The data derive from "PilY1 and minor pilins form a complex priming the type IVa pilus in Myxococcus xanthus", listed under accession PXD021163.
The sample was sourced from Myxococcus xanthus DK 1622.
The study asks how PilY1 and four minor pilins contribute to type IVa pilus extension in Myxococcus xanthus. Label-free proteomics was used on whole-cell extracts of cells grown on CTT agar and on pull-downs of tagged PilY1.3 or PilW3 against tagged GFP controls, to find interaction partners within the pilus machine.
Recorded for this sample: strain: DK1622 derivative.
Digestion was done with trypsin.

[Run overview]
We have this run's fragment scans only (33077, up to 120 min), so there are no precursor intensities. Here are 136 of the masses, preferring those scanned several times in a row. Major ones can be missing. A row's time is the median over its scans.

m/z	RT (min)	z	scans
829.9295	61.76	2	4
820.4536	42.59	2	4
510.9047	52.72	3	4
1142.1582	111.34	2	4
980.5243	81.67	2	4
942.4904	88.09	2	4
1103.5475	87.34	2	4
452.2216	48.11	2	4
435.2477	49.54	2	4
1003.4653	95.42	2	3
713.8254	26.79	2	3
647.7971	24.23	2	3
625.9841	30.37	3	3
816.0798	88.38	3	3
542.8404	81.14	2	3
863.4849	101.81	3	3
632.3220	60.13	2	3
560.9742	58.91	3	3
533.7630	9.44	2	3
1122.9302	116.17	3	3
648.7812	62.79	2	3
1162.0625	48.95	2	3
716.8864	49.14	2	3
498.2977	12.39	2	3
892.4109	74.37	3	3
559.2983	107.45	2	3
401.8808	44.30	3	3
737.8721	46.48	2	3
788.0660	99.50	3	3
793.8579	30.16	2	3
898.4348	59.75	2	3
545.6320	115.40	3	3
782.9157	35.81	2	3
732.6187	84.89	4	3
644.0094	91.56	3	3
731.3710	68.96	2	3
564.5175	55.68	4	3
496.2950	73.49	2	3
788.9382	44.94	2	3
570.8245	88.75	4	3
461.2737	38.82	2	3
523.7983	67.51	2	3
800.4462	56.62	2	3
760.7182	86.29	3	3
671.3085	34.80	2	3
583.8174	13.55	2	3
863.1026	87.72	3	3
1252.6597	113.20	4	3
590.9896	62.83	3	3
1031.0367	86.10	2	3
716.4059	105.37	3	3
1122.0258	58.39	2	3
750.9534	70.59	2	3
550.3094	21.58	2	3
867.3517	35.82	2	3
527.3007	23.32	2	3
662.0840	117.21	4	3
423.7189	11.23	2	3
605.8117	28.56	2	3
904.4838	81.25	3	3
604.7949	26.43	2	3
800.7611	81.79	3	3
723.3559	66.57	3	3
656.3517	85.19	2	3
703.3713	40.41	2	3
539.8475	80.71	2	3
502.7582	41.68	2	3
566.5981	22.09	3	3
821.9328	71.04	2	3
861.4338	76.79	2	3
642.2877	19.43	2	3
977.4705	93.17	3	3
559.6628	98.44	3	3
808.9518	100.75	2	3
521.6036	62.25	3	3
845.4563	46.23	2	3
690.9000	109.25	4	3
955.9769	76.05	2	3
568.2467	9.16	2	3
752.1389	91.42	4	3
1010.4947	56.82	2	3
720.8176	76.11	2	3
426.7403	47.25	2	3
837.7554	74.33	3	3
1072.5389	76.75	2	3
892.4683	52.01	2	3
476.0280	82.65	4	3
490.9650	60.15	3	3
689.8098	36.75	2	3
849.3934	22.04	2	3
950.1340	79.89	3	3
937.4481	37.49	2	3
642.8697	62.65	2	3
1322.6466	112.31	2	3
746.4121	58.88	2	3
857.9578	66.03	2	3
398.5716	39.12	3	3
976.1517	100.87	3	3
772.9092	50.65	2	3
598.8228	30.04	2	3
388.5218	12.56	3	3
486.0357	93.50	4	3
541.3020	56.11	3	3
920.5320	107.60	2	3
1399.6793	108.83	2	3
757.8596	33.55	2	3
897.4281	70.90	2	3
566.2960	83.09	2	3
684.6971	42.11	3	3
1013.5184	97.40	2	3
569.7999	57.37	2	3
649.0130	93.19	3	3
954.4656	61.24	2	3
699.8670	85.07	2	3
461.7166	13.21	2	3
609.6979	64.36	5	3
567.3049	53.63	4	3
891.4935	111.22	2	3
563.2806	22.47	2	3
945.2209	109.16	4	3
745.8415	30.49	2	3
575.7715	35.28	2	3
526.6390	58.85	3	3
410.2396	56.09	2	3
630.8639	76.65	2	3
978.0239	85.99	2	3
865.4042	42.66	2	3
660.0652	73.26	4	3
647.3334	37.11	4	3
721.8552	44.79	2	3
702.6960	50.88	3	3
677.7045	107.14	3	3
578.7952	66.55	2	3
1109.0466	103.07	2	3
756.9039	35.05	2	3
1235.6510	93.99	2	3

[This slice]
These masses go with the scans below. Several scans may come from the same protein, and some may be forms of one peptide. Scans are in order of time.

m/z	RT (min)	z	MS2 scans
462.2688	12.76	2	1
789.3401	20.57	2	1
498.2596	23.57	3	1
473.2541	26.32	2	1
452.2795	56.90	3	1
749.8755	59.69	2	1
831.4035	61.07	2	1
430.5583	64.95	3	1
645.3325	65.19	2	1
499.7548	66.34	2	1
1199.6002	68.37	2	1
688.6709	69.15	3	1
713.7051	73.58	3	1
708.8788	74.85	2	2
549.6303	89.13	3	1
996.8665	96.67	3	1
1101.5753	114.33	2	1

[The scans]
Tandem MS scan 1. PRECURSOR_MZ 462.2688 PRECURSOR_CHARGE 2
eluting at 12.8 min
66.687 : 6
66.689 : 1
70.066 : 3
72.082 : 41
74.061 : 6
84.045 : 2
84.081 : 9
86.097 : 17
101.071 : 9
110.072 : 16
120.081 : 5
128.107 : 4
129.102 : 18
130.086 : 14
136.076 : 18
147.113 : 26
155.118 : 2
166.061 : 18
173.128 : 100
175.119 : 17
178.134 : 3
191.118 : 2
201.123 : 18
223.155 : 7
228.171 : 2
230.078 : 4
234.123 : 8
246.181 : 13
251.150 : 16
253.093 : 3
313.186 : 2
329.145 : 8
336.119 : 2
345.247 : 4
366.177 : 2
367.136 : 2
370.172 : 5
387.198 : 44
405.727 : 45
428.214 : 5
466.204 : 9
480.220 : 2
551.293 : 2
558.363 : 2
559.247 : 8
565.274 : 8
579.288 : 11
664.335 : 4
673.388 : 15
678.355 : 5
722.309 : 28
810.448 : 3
Peak identities:
- 147.113: y1
- 246.181: y2
- 345.247: y3
- 558.363: y5
- 673.388: y6
- 810.448: y7
- 405.727: y7²⁺
- 251.150: b2
- 366.177: b3
- 480.220: b4
- 579.288: b5
- 678.355: b6
- 129.102: y1-H2O
- 130.086: y1-NH3
- 228.171: y2-H2O
- 223.155: a2
- 551.293: a5
- 313.186: int(NVV)
- 329.145: int(DNV)
- 367.136: int(HDN)
- 428.214: int(DNVV)
- 466.204: int(HDNV)
- 72.082: Imm-V
- 84.081: Imm-K-NH3
- 86.097: Imm-L/I
- 110.072: Imm-H
Interpretation: IHDNVVVK
Estimated probability: 99%

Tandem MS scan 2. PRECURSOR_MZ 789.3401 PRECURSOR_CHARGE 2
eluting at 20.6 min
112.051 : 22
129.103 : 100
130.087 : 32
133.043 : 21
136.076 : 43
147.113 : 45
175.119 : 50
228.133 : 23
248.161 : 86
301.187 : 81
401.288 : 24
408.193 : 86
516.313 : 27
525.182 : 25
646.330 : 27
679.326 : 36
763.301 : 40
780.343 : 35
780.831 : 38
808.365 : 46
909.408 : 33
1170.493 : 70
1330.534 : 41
Peak identities:
- 147.113: y1
- 248.161: y2
- 408.193: y3
- 679.326: b5
- 808.365: b6
- 909.408: b7
- 1170.493: b9
- 1330.534: b10
- 129.103: y1-H2O
- 130.087: y1-NH3
- 780.343: parent-H2O²⁺
- 780.831: parent-NH3²⁺
- 133.043: Imm-C(cam)
- 136.076: Imm-Y
Interpretation: RYEVMETC[Carbamidomethyl]TC[Carbamidomethyl]TK
Estimated probability: 99%

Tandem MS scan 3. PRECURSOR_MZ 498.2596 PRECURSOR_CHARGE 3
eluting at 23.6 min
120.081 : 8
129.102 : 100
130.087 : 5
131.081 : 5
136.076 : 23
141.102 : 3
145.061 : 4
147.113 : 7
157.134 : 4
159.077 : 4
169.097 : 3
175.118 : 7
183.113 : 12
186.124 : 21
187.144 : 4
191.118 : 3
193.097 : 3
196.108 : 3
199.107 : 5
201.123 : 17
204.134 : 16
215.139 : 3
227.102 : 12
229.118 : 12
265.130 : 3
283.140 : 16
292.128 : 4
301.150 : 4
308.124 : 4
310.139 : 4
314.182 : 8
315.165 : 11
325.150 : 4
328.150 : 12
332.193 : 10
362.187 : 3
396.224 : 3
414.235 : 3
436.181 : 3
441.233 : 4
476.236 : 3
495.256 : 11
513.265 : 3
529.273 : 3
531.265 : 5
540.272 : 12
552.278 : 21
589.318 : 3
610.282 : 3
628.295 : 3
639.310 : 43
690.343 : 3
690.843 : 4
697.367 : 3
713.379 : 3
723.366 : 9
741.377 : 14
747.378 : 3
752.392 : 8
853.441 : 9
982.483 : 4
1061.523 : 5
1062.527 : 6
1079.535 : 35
Peak identities:
- 147.113: y1
- 204.134: y2
- 332.193: y3
- 495.256: y4
- 552.278: y5
- 639.310: y6
- 752.392: y7
- 853.441: y8
- 982.483: y9
- 1079.535: y10
- 540.272: y10²⁺
- 690.343: y13²⁺
- 229.118: b2
- 414.235: b4
- 741.377: b7
- 129.102: y1-H2O
- 130.087: y1-NH3
- 186.124: y2-H2O
- 314.182: y3-H2O
- 315.165: y3-NH3
- 1061.523: y10-H2O
- 531.265: y10-H2O²⁺
- 396.224: b4-H2O
- 199.107: b4-NH3²⁺
- 723.366: b7-H2O
- 362.187: b7-H2O²⁺
- 201.123: a2
- 713.379: a7
- 145.061: int(SG)
- 187.144: int(TL-CO)
- 215.139: int(TL)
- 227.102: int(PE)
- 292.128: int(YQ)
- 301.150: int(DGK)
- 308.124: int(SGY)
- 310.139: int(PET-H2O)
- 328.150: int(PET)
- 436.181: int(SGYQ)
- 441.233: int(PETL)
- 136.076: Imm-Y
- 690.843: y13²⁺ iso1
- 1062.527: y10-H2O iso1
Interpretation: LDGKPETLSGYQGK
Estimated probability: 99%

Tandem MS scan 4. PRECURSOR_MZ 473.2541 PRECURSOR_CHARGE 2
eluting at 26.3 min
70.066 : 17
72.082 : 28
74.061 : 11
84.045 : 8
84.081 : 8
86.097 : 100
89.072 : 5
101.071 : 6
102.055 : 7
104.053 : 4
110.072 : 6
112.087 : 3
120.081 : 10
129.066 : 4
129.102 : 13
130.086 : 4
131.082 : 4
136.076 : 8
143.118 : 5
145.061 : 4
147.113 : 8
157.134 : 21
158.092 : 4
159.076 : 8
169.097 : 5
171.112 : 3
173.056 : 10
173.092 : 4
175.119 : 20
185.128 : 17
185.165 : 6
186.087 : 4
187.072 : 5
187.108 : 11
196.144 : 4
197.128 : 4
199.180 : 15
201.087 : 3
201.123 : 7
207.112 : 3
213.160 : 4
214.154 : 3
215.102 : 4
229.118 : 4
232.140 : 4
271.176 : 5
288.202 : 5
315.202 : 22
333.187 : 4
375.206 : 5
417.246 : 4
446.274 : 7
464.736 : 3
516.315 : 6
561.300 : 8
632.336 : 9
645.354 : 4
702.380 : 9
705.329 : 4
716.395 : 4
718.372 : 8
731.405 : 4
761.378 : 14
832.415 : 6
Peak identities:
- 175.119: y1
- 232.140: y2
- 333.187: y3
- 446.274: y4
- 561.300: y5
- 632.336: y6
- 761.378: y7
- 832.415: y8
- 185.128: b2
- 158.092: y1-NH3
- 157.134: a2
- 464.736: parent-NH3²⁺
- 74.061: Imm-T
- 84.045: Imm-E-H2O
- 86.097: Imm-L/I
- 102.055: Imm-E
- 112.087: Imm-R-NH3
Interpretation: LAEADLTGR
Estimated probability: 99%

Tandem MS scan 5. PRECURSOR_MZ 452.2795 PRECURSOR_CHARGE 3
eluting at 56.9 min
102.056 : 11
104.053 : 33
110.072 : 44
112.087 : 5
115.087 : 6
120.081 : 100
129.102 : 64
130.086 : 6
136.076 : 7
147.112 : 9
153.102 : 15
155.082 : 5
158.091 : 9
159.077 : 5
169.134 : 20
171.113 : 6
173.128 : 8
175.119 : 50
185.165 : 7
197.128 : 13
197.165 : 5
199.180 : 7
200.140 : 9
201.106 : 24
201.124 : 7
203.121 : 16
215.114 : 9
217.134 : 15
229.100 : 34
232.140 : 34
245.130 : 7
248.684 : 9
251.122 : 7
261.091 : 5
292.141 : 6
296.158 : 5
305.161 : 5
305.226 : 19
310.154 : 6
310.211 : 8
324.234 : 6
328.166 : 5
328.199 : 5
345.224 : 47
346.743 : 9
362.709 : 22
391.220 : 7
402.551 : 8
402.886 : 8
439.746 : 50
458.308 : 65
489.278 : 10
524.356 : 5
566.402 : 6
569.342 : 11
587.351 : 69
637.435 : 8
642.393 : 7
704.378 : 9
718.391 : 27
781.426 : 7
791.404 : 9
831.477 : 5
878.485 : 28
Peak identities:
- 175.119: y1
- 232.140: y2
- 345.224: y3
- 458.308: y4
- 587.351: y5
- 718.391: y6
- 831.477: y7
- 642.393: y11²⁺
- 200.140: b2
- 524.356: b5
- 637.435: b6
- 158.091: y1-NH3
- 215.114: y2-NH3
- 328.199: y3-NH3
- 569.342: y5-H2O
- 310.211: int(PVL)
- 102.056: Imm-E
- 104.053: Imm-M
- 112.087: Imm-R-NH3
Interpretation: AKKPVLMELIGR
Estimated probability: 99%

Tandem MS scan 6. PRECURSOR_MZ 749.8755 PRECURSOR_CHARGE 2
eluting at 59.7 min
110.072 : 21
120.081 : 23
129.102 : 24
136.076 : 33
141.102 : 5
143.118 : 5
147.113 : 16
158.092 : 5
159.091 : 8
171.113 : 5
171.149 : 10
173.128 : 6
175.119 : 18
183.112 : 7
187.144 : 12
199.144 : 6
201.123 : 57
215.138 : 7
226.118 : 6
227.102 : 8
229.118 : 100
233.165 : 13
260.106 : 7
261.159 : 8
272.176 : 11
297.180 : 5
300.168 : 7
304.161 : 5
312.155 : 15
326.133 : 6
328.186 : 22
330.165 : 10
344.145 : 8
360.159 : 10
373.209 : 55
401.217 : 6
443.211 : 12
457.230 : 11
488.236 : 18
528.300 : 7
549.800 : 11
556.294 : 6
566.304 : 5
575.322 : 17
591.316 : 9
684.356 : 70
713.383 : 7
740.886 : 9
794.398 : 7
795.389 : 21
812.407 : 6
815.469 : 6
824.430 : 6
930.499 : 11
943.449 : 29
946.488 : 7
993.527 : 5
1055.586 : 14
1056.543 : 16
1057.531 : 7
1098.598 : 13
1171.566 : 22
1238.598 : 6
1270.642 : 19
Peak identities:
- 147.113: y1
- 373.209: y3
- 488.236: y4
- 684.356: y6
- 812.407: y7
- 943.449: y8
- 1056.543: y9
- 1171.566: y10
- 1270.642: y11
- 229.118: b2
- 328.186: b3
- 443.211: b4
- 556.294: b5
- 129.102: y1-H2O
- 794.398: y7-H2O
- 795.389: y7-NH3
- 201.123: a2
- 528.300: a5
- 226.118: int(QP)
- 227.102: int(PE)
- 260.106: int(MQ)
- 312.155: int(PVD)
- 326.133: int(EVD-H2O)
- 344.145: int(EVD)
- 360.159: int(DLM)
- 457.230: int(EVDL)
Interpretation: VEVDLMQPVDPEK
Estimated probability: 99%

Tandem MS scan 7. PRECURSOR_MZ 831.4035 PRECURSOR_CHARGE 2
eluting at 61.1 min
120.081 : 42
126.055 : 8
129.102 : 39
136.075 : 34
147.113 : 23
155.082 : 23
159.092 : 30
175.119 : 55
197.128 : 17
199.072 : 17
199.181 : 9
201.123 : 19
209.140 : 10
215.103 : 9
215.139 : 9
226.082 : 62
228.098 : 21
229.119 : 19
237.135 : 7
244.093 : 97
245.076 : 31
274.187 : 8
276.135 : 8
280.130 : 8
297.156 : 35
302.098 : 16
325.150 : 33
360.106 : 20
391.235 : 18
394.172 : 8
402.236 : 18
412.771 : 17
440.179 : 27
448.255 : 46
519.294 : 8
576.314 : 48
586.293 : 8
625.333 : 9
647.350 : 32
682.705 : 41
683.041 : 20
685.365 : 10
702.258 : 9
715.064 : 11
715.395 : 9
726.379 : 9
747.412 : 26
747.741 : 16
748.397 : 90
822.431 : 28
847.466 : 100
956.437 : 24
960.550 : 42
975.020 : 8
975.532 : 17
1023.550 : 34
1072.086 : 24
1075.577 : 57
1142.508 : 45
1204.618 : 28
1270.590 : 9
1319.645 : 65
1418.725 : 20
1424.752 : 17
Peak identities:
- 147.113: y1
- 391.235: y3
- 448.255: y4
- 519.294: y5
- 576.314: y6
- 647.350: y7
- 748.397: y8
- 847.466: y9
- 960.550: y10
- 1075.577: y11
- 1204.618: y12
- 1319.645: y13
- 1418.725: y14
- 244.093: b2
- 702.258: b6
- 129.102: y1-H2O
- 226.082: b2-H2O
- 325.150: b3-H2O
- 440.179: b4-H2O
- 155.082: int(GP)
- 201.123: int(VT)
- 215.103: int(VD)
- 229.119: int(DI)
- 245.076: int(DE)
- 360.106: int(DED)
- 120.081: Imm-F
Interpretation: ENVDEDIVTAGAGPFK
Estimated probability: 99%
Probable co-eluting peptide: GSTFQWDDTSTYVR [z=2] - y1 175.119, y2 274.187, y5 625.333, y6 726.379, y8 956.437, y9 1142.508

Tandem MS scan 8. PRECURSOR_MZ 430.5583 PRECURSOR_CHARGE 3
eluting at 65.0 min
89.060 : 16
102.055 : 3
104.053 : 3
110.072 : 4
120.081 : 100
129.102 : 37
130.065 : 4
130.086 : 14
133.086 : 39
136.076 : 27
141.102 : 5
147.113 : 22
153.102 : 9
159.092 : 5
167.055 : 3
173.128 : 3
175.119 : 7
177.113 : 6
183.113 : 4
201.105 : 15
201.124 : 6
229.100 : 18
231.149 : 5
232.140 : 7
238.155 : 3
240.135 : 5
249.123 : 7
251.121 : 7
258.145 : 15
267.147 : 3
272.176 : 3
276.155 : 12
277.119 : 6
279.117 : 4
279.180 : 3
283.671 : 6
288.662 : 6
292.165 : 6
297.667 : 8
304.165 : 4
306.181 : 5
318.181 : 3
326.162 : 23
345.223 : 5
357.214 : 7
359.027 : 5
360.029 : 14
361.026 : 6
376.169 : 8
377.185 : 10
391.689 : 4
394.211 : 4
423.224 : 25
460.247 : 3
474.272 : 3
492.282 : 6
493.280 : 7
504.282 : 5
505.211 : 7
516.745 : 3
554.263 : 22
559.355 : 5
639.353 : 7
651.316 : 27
Peak identities:
- 147.113: y1
- 276.155: y2
- 423.224: y3
- 554.263: y4
- 651.316: y5
- 326.162: y5²⁺
- 292.165: b2
- 492.282: b4
- 639.353: b5
- 129.102: y1-H2O
- 130.086: y1-NH3
- 258.145: y2-H2O
- 474.272: b4-H2O
- 173.128: int(VT-CO)
- 183.113: int(VT-H2O)
- 201.105: int(PM-CO)
- 201.124: int(VT)
- 229.100: int(PM)
- 249.123: int(TF)
- 251.121: int(MF-CO)
- 277.119: int(FE)
- 279.117: int(MF)
- 376.169: int(FPM)
- 505.211: int(PMFE)
- 102.055: Imm-E
- 104.053: Imm-M
- 120.081: Imm-F
- 136.076: Imm-Y
Interpretation: YKVTFPMFEK
Estimated probability: 99%

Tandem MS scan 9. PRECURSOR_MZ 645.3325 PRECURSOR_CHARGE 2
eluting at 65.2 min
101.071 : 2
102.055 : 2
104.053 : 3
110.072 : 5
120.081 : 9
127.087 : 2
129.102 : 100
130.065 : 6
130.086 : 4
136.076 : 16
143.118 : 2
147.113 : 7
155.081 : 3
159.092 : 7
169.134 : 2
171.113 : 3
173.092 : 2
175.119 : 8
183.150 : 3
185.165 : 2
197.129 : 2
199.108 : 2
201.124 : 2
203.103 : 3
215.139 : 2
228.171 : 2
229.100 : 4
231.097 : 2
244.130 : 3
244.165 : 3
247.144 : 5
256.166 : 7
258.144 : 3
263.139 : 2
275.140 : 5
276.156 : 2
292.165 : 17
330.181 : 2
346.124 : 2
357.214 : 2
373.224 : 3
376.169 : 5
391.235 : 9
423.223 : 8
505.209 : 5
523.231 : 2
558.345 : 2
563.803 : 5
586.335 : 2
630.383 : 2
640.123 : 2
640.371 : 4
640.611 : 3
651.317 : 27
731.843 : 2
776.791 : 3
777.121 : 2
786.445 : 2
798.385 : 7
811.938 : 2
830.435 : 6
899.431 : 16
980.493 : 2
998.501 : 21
Same neutral mass as scan 8, in a different charge state and at about the same time. Shared peaks include scan 8's b2, y1, y2, y3 and y5.
Peak identities:
- 147.113: y1
- 276.156: y2
- 423.223: y3
- 651.317: y5
- 798.385: y6
- 899.431: y7
- 998.501: y8
- 563.803: y9²⁺
- 292.165: b2
- 391.235: b3
- 129.102: y1-H2O
- 130.086: y1-NH3
- 258.144: y2-H2O
- 980.493: y8-H2O
- 275.140: b2-NH3
- 373.224: b3-H2O
- 201.124: int(VT)
- 228.171: int(KV)
- 229.100: int(PM)
- 376.169: int(FPM)
- 505.209: int(PMFE)
- 102.055: Imm-E
- 104.053: Imm-M
- 120.081: Imm-F
- 136.076: Imm-Y
Interpretation: YKVTFPMFEK
Estimated probability: 99%

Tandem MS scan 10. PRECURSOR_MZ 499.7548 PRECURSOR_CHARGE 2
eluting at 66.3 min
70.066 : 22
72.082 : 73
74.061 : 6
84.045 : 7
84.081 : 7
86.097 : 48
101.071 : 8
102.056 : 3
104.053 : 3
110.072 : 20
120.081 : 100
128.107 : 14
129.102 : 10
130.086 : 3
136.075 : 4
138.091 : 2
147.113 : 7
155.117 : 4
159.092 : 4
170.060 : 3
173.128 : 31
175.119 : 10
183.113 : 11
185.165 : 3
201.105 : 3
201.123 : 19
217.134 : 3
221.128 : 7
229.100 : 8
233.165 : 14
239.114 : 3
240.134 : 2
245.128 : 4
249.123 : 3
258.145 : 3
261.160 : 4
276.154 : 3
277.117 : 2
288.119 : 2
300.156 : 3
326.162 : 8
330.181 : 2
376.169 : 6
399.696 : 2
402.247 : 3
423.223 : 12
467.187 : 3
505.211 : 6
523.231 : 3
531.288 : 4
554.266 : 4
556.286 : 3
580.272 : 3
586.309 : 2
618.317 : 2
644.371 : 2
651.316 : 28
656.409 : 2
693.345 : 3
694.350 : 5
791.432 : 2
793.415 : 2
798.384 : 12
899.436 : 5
Compared with scan 9, the neutral mass is about 291.16 Da lighter. Shared peaks include that scan's y1, y2, y3, y5, y6 and y7.
Peak identities:
- 147.113: y1
- 276.154: y2
- 423.223: y3
- 554.266: y4
- 651.316: y5
- 326.162: y5²⁺
- 798.384: y6
- 399.696: y6²⁺
- 899.436: y7
- 201.123: b2
- 129.102: y1-H2O
- 130.086: y1-NH3
- 258.145: y2-H2O
- 183.113: b2-H2O
- 330.181: b3-H2O
- 173.128: a2
- 201.105: int(PM-CO)
- 217.134: int(FP-CO)
- 221.128: int(TF-CO)
- 229.100: int(PM)
- 245.128: int(FP)
- 249.123: int(TF)
- 277.117: int(FE)
- 376.169: int(FPM)
- 505.211: int(PMFE)
- 70.066: Imm-P
- 72.082: Imm-V
- 74.061: Imm-T
- 84.045: Imm-E-H2O
- 84.081: Imm-K-NH3
- 102.056: Imm-E
- 104.053: Imm-M
- 120.081: Imm-F
Interpretation: VTFPMFEK
Estimated probability: 99%
Probable co-eluting peptide: HEEAIQFLEGAVR [z=3] - y1 175.119, y4 402.247, b4 467.187, y5 531.288, b5 580.272, y6 644.371

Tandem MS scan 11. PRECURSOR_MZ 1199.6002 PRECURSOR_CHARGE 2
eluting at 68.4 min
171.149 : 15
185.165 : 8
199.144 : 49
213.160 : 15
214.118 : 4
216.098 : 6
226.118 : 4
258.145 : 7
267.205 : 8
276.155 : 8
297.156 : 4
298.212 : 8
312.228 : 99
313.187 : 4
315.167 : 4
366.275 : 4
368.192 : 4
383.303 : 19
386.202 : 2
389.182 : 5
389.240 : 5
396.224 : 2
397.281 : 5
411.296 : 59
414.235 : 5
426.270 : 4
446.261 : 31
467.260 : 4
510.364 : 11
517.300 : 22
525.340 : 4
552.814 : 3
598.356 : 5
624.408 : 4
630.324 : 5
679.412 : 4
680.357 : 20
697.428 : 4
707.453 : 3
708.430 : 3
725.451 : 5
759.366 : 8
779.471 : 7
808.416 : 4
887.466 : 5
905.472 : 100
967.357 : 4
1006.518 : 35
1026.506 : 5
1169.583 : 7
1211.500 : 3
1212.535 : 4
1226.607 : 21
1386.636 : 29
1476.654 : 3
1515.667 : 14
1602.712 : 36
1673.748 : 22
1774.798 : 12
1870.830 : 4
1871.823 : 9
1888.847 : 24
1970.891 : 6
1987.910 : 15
Peak identities:
- 276.155: y2
- 389.240: y3
- 446.261: y4
- 517.300: y5
- 680.357: y6
- 808.416: y7
- 905.472: y8
- 1006.518: y9
- 1169.583: y10
- 1226.607: y11
- 1386.636: y12
- 1515.667: y13
- 1602.712: y14
- 1673.748: y15
- 1774.798: y16
- 1888.847: y17
- 1987.910: y18
- 199.144: b2
- 312.228: b3
- 411.296: b4
- 510.364: b5
- 624.408: b6
- 725.451: b7
- 258.145: y2-H2O
- 887.466: y8-H2O
- 1870.830: y17-H2O
- 1871.823: y17-NH3
- 1970.891: y18-NH3
- 708.430: b7-NH3
- 779.471: b8-NH3
- 171.149: a2
- 383.303: a4
- 185.165: int(VL-CO)
- 213.160: int(VL)
- 214.118: int(VN)
- 216.098: int(NT)
- 226.118: int(PQ)
- 297.156: int(VNT-H2O)
- 313.187: int(VVN)
- 315.167: int(VNT)
- 386.202: int(VNTA)
- 389.182: int(PQY)
- 414.235: int(VVNT)
- 426.270: int(LVVN)
- 630.324: int(PQYAGL)
Interpretation: VVLVVNTASEC[Carbamidomethyl]GYTPQYAGLEK
Estimated probability: 99%

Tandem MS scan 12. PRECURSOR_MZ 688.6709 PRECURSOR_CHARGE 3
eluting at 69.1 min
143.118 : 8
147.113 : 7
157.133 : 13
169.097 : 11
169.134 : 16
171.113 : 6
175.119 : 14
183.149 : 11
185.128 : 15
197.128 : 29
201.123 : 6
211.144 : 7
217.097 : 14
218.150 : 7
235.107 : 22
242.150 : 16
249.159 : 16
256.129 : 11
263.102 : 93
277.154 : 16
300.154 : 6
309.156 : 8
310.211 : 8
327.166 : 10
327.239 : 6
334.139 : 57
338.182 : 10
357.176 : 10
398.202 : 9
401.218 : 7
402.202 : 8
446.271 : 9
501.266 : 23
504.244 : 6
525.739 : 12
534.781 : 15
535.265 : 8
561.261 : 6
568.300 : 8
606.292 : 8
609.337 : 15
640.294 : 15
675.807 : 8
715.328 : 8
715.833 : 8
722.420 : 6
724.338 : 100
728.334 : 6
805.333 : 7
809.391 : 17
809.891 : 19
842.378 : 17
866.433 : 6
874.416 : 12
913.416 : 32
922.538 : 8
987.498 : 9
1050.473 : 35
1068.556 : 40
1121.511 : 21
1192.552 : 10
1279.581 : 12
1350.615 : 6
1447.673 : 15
Peak identities:
- 175.119: y1
- 338.182: y2
- 728.334: y5
- 842.378: y6
- 913.416: y7
- 1050.473: y8
- 525.739: y8²⁺
- 1121.511: y9
- 561.261: y9²⁺
- 1192.552: y10
- 1279.581: y11
- 640.294: y11²⁺
- 1350.615: y12
- 675.807: y12²⁺
- 1447.673: y13
- 724.338: y13²⁺
- 809.391: y15²⁺
- 263.102: b2
- 334.139: b3
- 504.244: b5
- 715.328: y13-H2O²⁺
- 235.107: a2
- 143.118: int(LG-CO)
- 157.133: int(AL-CO)
- 169.097: int(PA)
- 171.113: int(LG)
- 183.149: int(LP-CO)
- 185.128: int(AL)
- 211.144: int(LP)
- 242.150: int(ALG)
- 256.129: int(PAS)
- 300.154: int(DAL)
- 327.166: int(PASA)
- 357.176: int(DALG)
- 398.202: int(PASAA)
- 535.265: int(PASAAH)
- 715.833: y13-H2O²⁺ iso1
- 809.891: y15²⁺ iso1
Interpretation: FDALGLPASAAHANFENYR
Estimated probability: 99%

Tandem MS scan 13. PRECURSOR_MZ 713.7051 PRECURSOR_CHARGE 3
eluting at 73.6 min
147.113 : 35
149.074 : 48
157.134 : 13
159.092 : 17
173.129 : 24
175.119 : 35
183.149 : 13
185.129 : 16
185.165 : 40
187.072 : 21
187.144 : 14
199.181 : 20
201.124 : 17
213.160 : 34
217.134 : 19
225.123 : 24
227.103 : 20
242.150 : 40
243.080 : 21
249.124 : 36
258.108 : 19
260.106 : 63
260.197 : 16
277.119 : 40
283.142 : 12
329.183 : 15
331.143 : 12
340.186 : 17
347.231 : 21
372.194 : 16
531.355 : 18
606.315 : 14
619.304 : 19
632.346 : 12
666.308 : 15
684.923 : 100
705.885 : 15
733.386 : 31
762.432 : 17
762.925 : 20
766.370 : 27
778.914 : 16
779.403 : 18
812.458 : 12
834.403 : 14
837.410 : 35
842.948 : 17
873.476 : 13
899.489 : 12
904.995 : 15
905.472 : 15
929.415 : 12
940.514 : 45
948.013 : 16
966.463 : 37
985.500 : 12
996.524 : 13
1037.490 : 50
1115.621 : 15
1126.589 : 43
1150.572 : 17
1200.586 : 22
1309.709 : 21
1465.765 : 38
Peak identities:
- 147.113: y1
- 260.197: y2
- 347.231: y3
- 531.355: y5
- 1115.621: y10
- 1309.709: y12
- 705.885: y13²⁺
- 762.432: y14²⁺
- 904.995: y17²⁺
- 940.514: y18²⁺
- 260.106: b2
- 331.143: b3
- 243.080: b2-NH3
- 258.108: int(AGE)
Interpretation: MQAGEVLTGHEQDVIALSLK
Estimated probability: 90%

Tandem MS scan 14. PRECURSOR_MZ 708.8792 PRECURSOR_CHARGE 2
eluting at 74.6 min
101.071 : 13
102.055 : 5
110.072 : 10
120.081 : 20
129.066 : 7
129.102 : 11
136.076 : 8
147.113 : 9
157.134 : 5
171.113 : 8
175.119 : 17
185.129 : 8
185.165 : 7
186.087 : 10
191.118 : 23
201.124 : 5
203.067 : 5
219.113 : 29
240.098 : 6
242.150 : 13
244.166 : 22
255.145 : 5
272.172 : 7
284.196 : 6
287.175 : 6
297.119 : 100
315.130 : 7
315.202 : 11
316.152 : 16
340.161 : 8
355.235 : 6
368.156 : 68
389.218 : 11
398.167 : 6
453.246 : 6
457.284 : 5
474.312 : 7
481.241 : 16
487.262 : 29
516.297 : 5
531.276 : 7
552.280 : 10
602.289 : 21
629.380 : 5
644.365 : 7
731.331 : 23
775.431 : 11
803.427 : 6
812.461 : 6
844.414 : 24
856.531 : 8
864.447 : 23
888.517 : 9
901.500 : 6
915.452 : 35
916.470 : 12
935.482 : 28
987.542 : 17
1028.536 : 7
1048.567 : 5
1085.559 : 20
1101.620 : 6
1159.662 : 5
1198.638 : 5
Peak identities:
- 175.119: y1
- 272.172: y2
- 487.262: y5
- 602.289: y6
- 731.331: y7
- 844.414: y8
- 915.452: y9
- 1028.536: y10
- 1085.559: y11
- 1198.638: y12
- 219.113: b2
- 389.218: b4
- 255.145: y2-NH3
- 191.118: a2
- 242.150: int(GLA)
- 284.196: int(LGL)
- 355.235: int(LGLA)
- 102.055: Imm-E
- 120.081: Imm-F
Interpretation: AFLGLALEDGASPR
Estimated probability: 90%

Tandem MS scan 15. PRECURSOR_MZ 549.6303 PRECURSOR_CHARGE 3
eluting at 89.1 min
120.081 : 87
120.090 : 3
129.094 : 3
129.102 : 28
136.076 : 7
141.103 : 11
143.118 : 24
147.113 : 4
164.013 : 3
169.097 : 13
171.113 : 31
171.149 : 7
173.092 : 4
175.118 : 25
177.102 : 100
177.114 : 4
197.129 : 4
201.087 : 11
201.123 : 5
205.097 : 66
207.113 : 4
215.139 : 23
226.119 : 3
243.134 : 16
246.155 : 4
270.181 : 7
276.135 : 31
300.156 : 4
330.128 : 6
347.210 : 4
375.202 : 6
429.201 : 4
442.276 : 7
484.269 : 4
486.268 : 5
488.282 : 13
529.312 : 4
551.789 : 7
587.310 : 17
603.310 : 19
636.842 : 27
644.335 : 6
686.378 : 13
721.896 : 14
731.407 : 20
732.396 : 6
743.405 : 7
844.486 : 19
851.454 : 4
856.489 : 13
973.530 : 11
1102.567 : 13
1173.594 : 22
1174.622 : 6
Peak identities:
- 175.118: y1
- 488.282: y4
- 603.310: y5
- 731.407: y6
- 844.486: y7
- 973.530: y8
- 1102.567: y9
- 551.789: y9²⁺
- 1173.594: y10
- 587.310: y10²⁺
- 686.378: y12²⁺
- 721.896: y13²⁺
- 205.097: b2
- 276.135: b3
- 375.202: b4
- 636.842: b12²⁺
- 177.102: a2
- 347.210: a4
- 143.118: int(AV-CO)
- 171.113: int(AV)
- 173.092: int(AE-CO)
- 201.087: int(AE)
- 215.139: int(EI-CO)
- 243.134: int(EI)
- 270.181: int(AVV)
- 300.156: int(VAE)
- 330.128: int(AEE)
- 429.201: int(VAEE)
- 120.081: Imm-F
Interpretation: GFAVVAEEIKDLAER
Estimated probability: 99%

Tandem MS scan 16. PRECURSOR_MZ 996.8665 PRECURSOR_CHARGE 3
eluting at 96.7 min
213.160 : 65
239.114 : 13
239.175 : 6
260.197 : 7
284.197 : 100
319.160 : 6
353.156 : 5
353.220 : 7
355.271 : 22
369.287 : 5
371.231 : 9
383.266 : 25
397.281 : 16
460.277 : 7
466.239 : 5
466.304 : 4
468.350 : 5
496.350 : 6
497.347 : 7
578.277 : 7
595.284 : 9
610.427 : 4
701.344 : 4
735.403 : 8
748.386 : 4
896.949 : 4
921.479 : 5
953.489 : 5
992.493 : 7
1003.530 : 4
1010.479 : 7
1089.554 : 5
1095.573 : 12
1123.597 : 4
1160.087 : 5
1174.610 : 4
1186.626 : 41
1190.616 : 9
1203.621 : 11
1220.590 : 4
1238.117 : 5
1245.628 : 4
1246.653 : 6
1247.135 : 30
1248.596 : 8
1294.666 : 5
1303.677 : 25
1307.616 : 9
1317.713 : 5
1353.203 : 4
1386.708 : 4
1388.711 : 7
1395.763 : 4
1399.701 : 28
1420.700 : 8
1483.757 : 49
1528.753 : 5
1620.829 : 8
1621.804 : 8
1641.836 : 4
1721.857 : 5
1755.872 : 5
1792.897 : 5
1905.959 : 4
Peak identities:
- 260.197: y2
- 460.277: y4
- 735.403: y6
- 921.479: y7
- 1186.626: y10
- 1386.708: y12
- 1483.757: y13
- 1620.829: y14
- 1721.857: y15
- 1792.897: y16
- 896.949: y16²⁺
- 1905.959: y17
- 953.489: y17²⁺
- 1095.573: y20²⁺
- 1160.087: y21²⁺
- 1203.621: y22²⁺
- 1247.135: y23²⁺
- 1303.677: y24²⁺
- 1353.203: y25²⁺
- 1388.711: y26²⁺
- 213.160: b2
- 284.197: b3
- 383.266: b4
- 496.350: b5
- 371.231: y3-H2O
- 1238.117: y23-H2O²⁺
- 1294.666: y24-H2O²⁺
- 355.271: a4
- 239.114: int(TH)
- 397.281: int(LAVL)
- 701.344: int(PAWFQA)
Interpretation: VLAVLSSEGQVLATHPAEPPAWFQAELK
Estimated probability: 99%

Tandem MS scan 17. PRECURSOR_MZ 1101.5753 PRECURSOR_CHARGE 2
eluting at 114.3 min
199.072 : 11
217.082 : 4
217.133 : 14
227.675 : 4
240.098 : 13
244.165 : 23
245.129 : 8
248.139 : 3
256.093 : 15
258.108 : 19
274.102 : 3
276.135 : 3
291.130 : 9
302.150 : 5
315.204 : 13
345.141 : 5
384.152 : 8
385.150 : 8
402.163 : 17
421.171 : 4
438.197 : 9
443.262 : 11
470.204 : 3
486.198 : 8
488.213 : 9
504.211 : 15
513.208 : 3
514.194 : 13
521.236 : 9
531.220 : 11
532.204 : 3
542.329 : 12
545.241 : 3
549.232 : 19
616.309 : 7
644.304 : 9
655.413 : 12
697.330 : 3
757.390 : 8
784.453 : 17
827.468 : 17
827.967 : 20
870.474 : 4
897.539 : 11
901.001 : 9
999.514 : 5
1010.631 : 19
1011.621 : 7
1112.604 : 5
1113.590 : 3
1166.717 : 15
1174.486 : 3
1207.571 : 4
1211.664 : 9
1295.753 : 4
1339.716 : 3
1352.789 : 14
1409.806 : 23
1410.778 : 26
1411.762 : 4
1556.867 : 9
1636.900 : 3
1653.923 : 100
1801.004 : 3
Peak identities:
- 244.165: y2
- 315.204: y3
- 443.262: y4
- 542.329: y5
- 655.413: y6
- 784.453: y7
- 897.539: y8
- 1010.631: y9
- 1166.717: y11
- 1295.753: y12
- 1352.789: y13
- 1409.806: y14
- 1556.867: y15
- 1653.923: y16
- 827.468: y16²⁺
- 1801.004: y17
- 901.001: y17²⁺
- 274.102: b3
- 402.163: b4
- 549.232: b5
- 1636.900: y16-NH3
- 256.093: b3-H2O
- 384.152: b4-H2O
- 531.220: b5-H2O
- 532.204: b5-NH3
- 521.236: a5
- 199.072: int(SE-H2O)
- 217.082: int(SE)
- 217.133: int(FP-CO)
- 240.098: int(EQ-H2O)
- 245.129: int(FP)
- 248.139: int(QF-CO)
- 258.108: int(EQ)
- 276.135: int(QF)
- 302.150: int(PFG)
- 345.141: int(SEQ)
- 488.213: int(PFGGE)
- 827.967: y16²⁺ iso1
Interpretation: GSEQFPFGGEGVLIELVQAPK
Estimated probability: 99%

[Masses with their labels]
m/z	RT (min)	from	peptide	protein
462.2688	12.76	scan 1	IHDNVVVK	tal
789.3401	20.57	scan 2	RYEVMETC[Carbamidomethyl]TC[Carbamidomethyl]TK	AAA+ ATPase domain-containing protein (Q1D2U3)
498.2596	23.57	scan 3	LDGKPETLSGYQGK	Glutathione peroxidase (Q1D9R4)
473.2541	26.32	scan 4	LAEADLTGR	rppA
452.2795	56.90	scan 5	AKKPVLMELIGR	Flagellar assembly protein FliH (Q1D9L2)
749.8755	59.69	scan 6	VEVDLMQPVDPEK	VOC domain-containing protein (Q1D6F8)
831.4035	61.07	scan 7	ENVDEDIVTAGAGPFK	VOC domain-containing protein (Q1D6F8)
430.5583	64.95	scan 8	YKVTFPMFEK	Glutathione peroxidase (Q1D9R4)
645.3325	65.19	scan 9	YKVTFPMFEK	Glutathione peroxidase (Q1D9R4)
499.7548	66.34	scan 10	VTFPMFEK	Glutathione peroxidase (Q1D9R4)
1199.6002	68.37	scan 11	VVLVVNTASEC[Carbamidomethyl]GYTPQYAGLEK	Glutathione peroxidase (Q1D9R4)
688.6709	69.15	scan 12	FDALGLPASAAHANFENYR	AAA+ ATPase domain-containing protein (Q1D2U3)
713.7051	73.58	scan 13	MQAGEVLTGHEQDVIALSLK	Flagellar assembly protein FliH (Q1D9L2)
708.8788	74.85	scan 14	AFLGLALEDGASPR	Serine/threonine protein kinase (Q1D418)
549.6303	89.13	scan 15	GFAVVAEEIKDLAER	rppA
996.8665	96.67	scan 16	VLAVLSSEGQVLATHPAEPPAWFQAELK	rppA
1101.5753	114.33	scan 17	GSEQFPFGGEGVLIELVQAPK	VOC domain-containing protein (Q1D6F8)

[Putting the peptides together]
- Scans 2 and 12: 2 peptides of AAA+ ATPase domain-containing protein (MXAN_4873, Q1D2U3). These scans cover residues 68-79 and 87-105 of its 320 residues.
- Scans 3, 8, 9, 10 and 11: 4 peptides of Glutathione peroxidase (MXAN_2389, Q1D9R4). These scans cover residues 50-85 and 124-133 of its 196 residues.
- Scans 4, 15 and 16: 3 peptides of Methyl-accepting protein RppA (rppA, Q1CZX9). These scans cover residues 125-152, 242-250 and 503-517 of its 723 residues.
- Scans 5 and 13: 2 peptides of Flagellar assembly protein FliH (MXAN_2441, Q1D9L2). These scans cover residues 93-112 and 160-171 of its 223 residues.
- Scans 6, 7 and 17: 3 peptides of VOC domain-containing protein (MXAN_3575, Q1D6F8). These scans cover residues 70-98 and 152-172 of its 186 residues.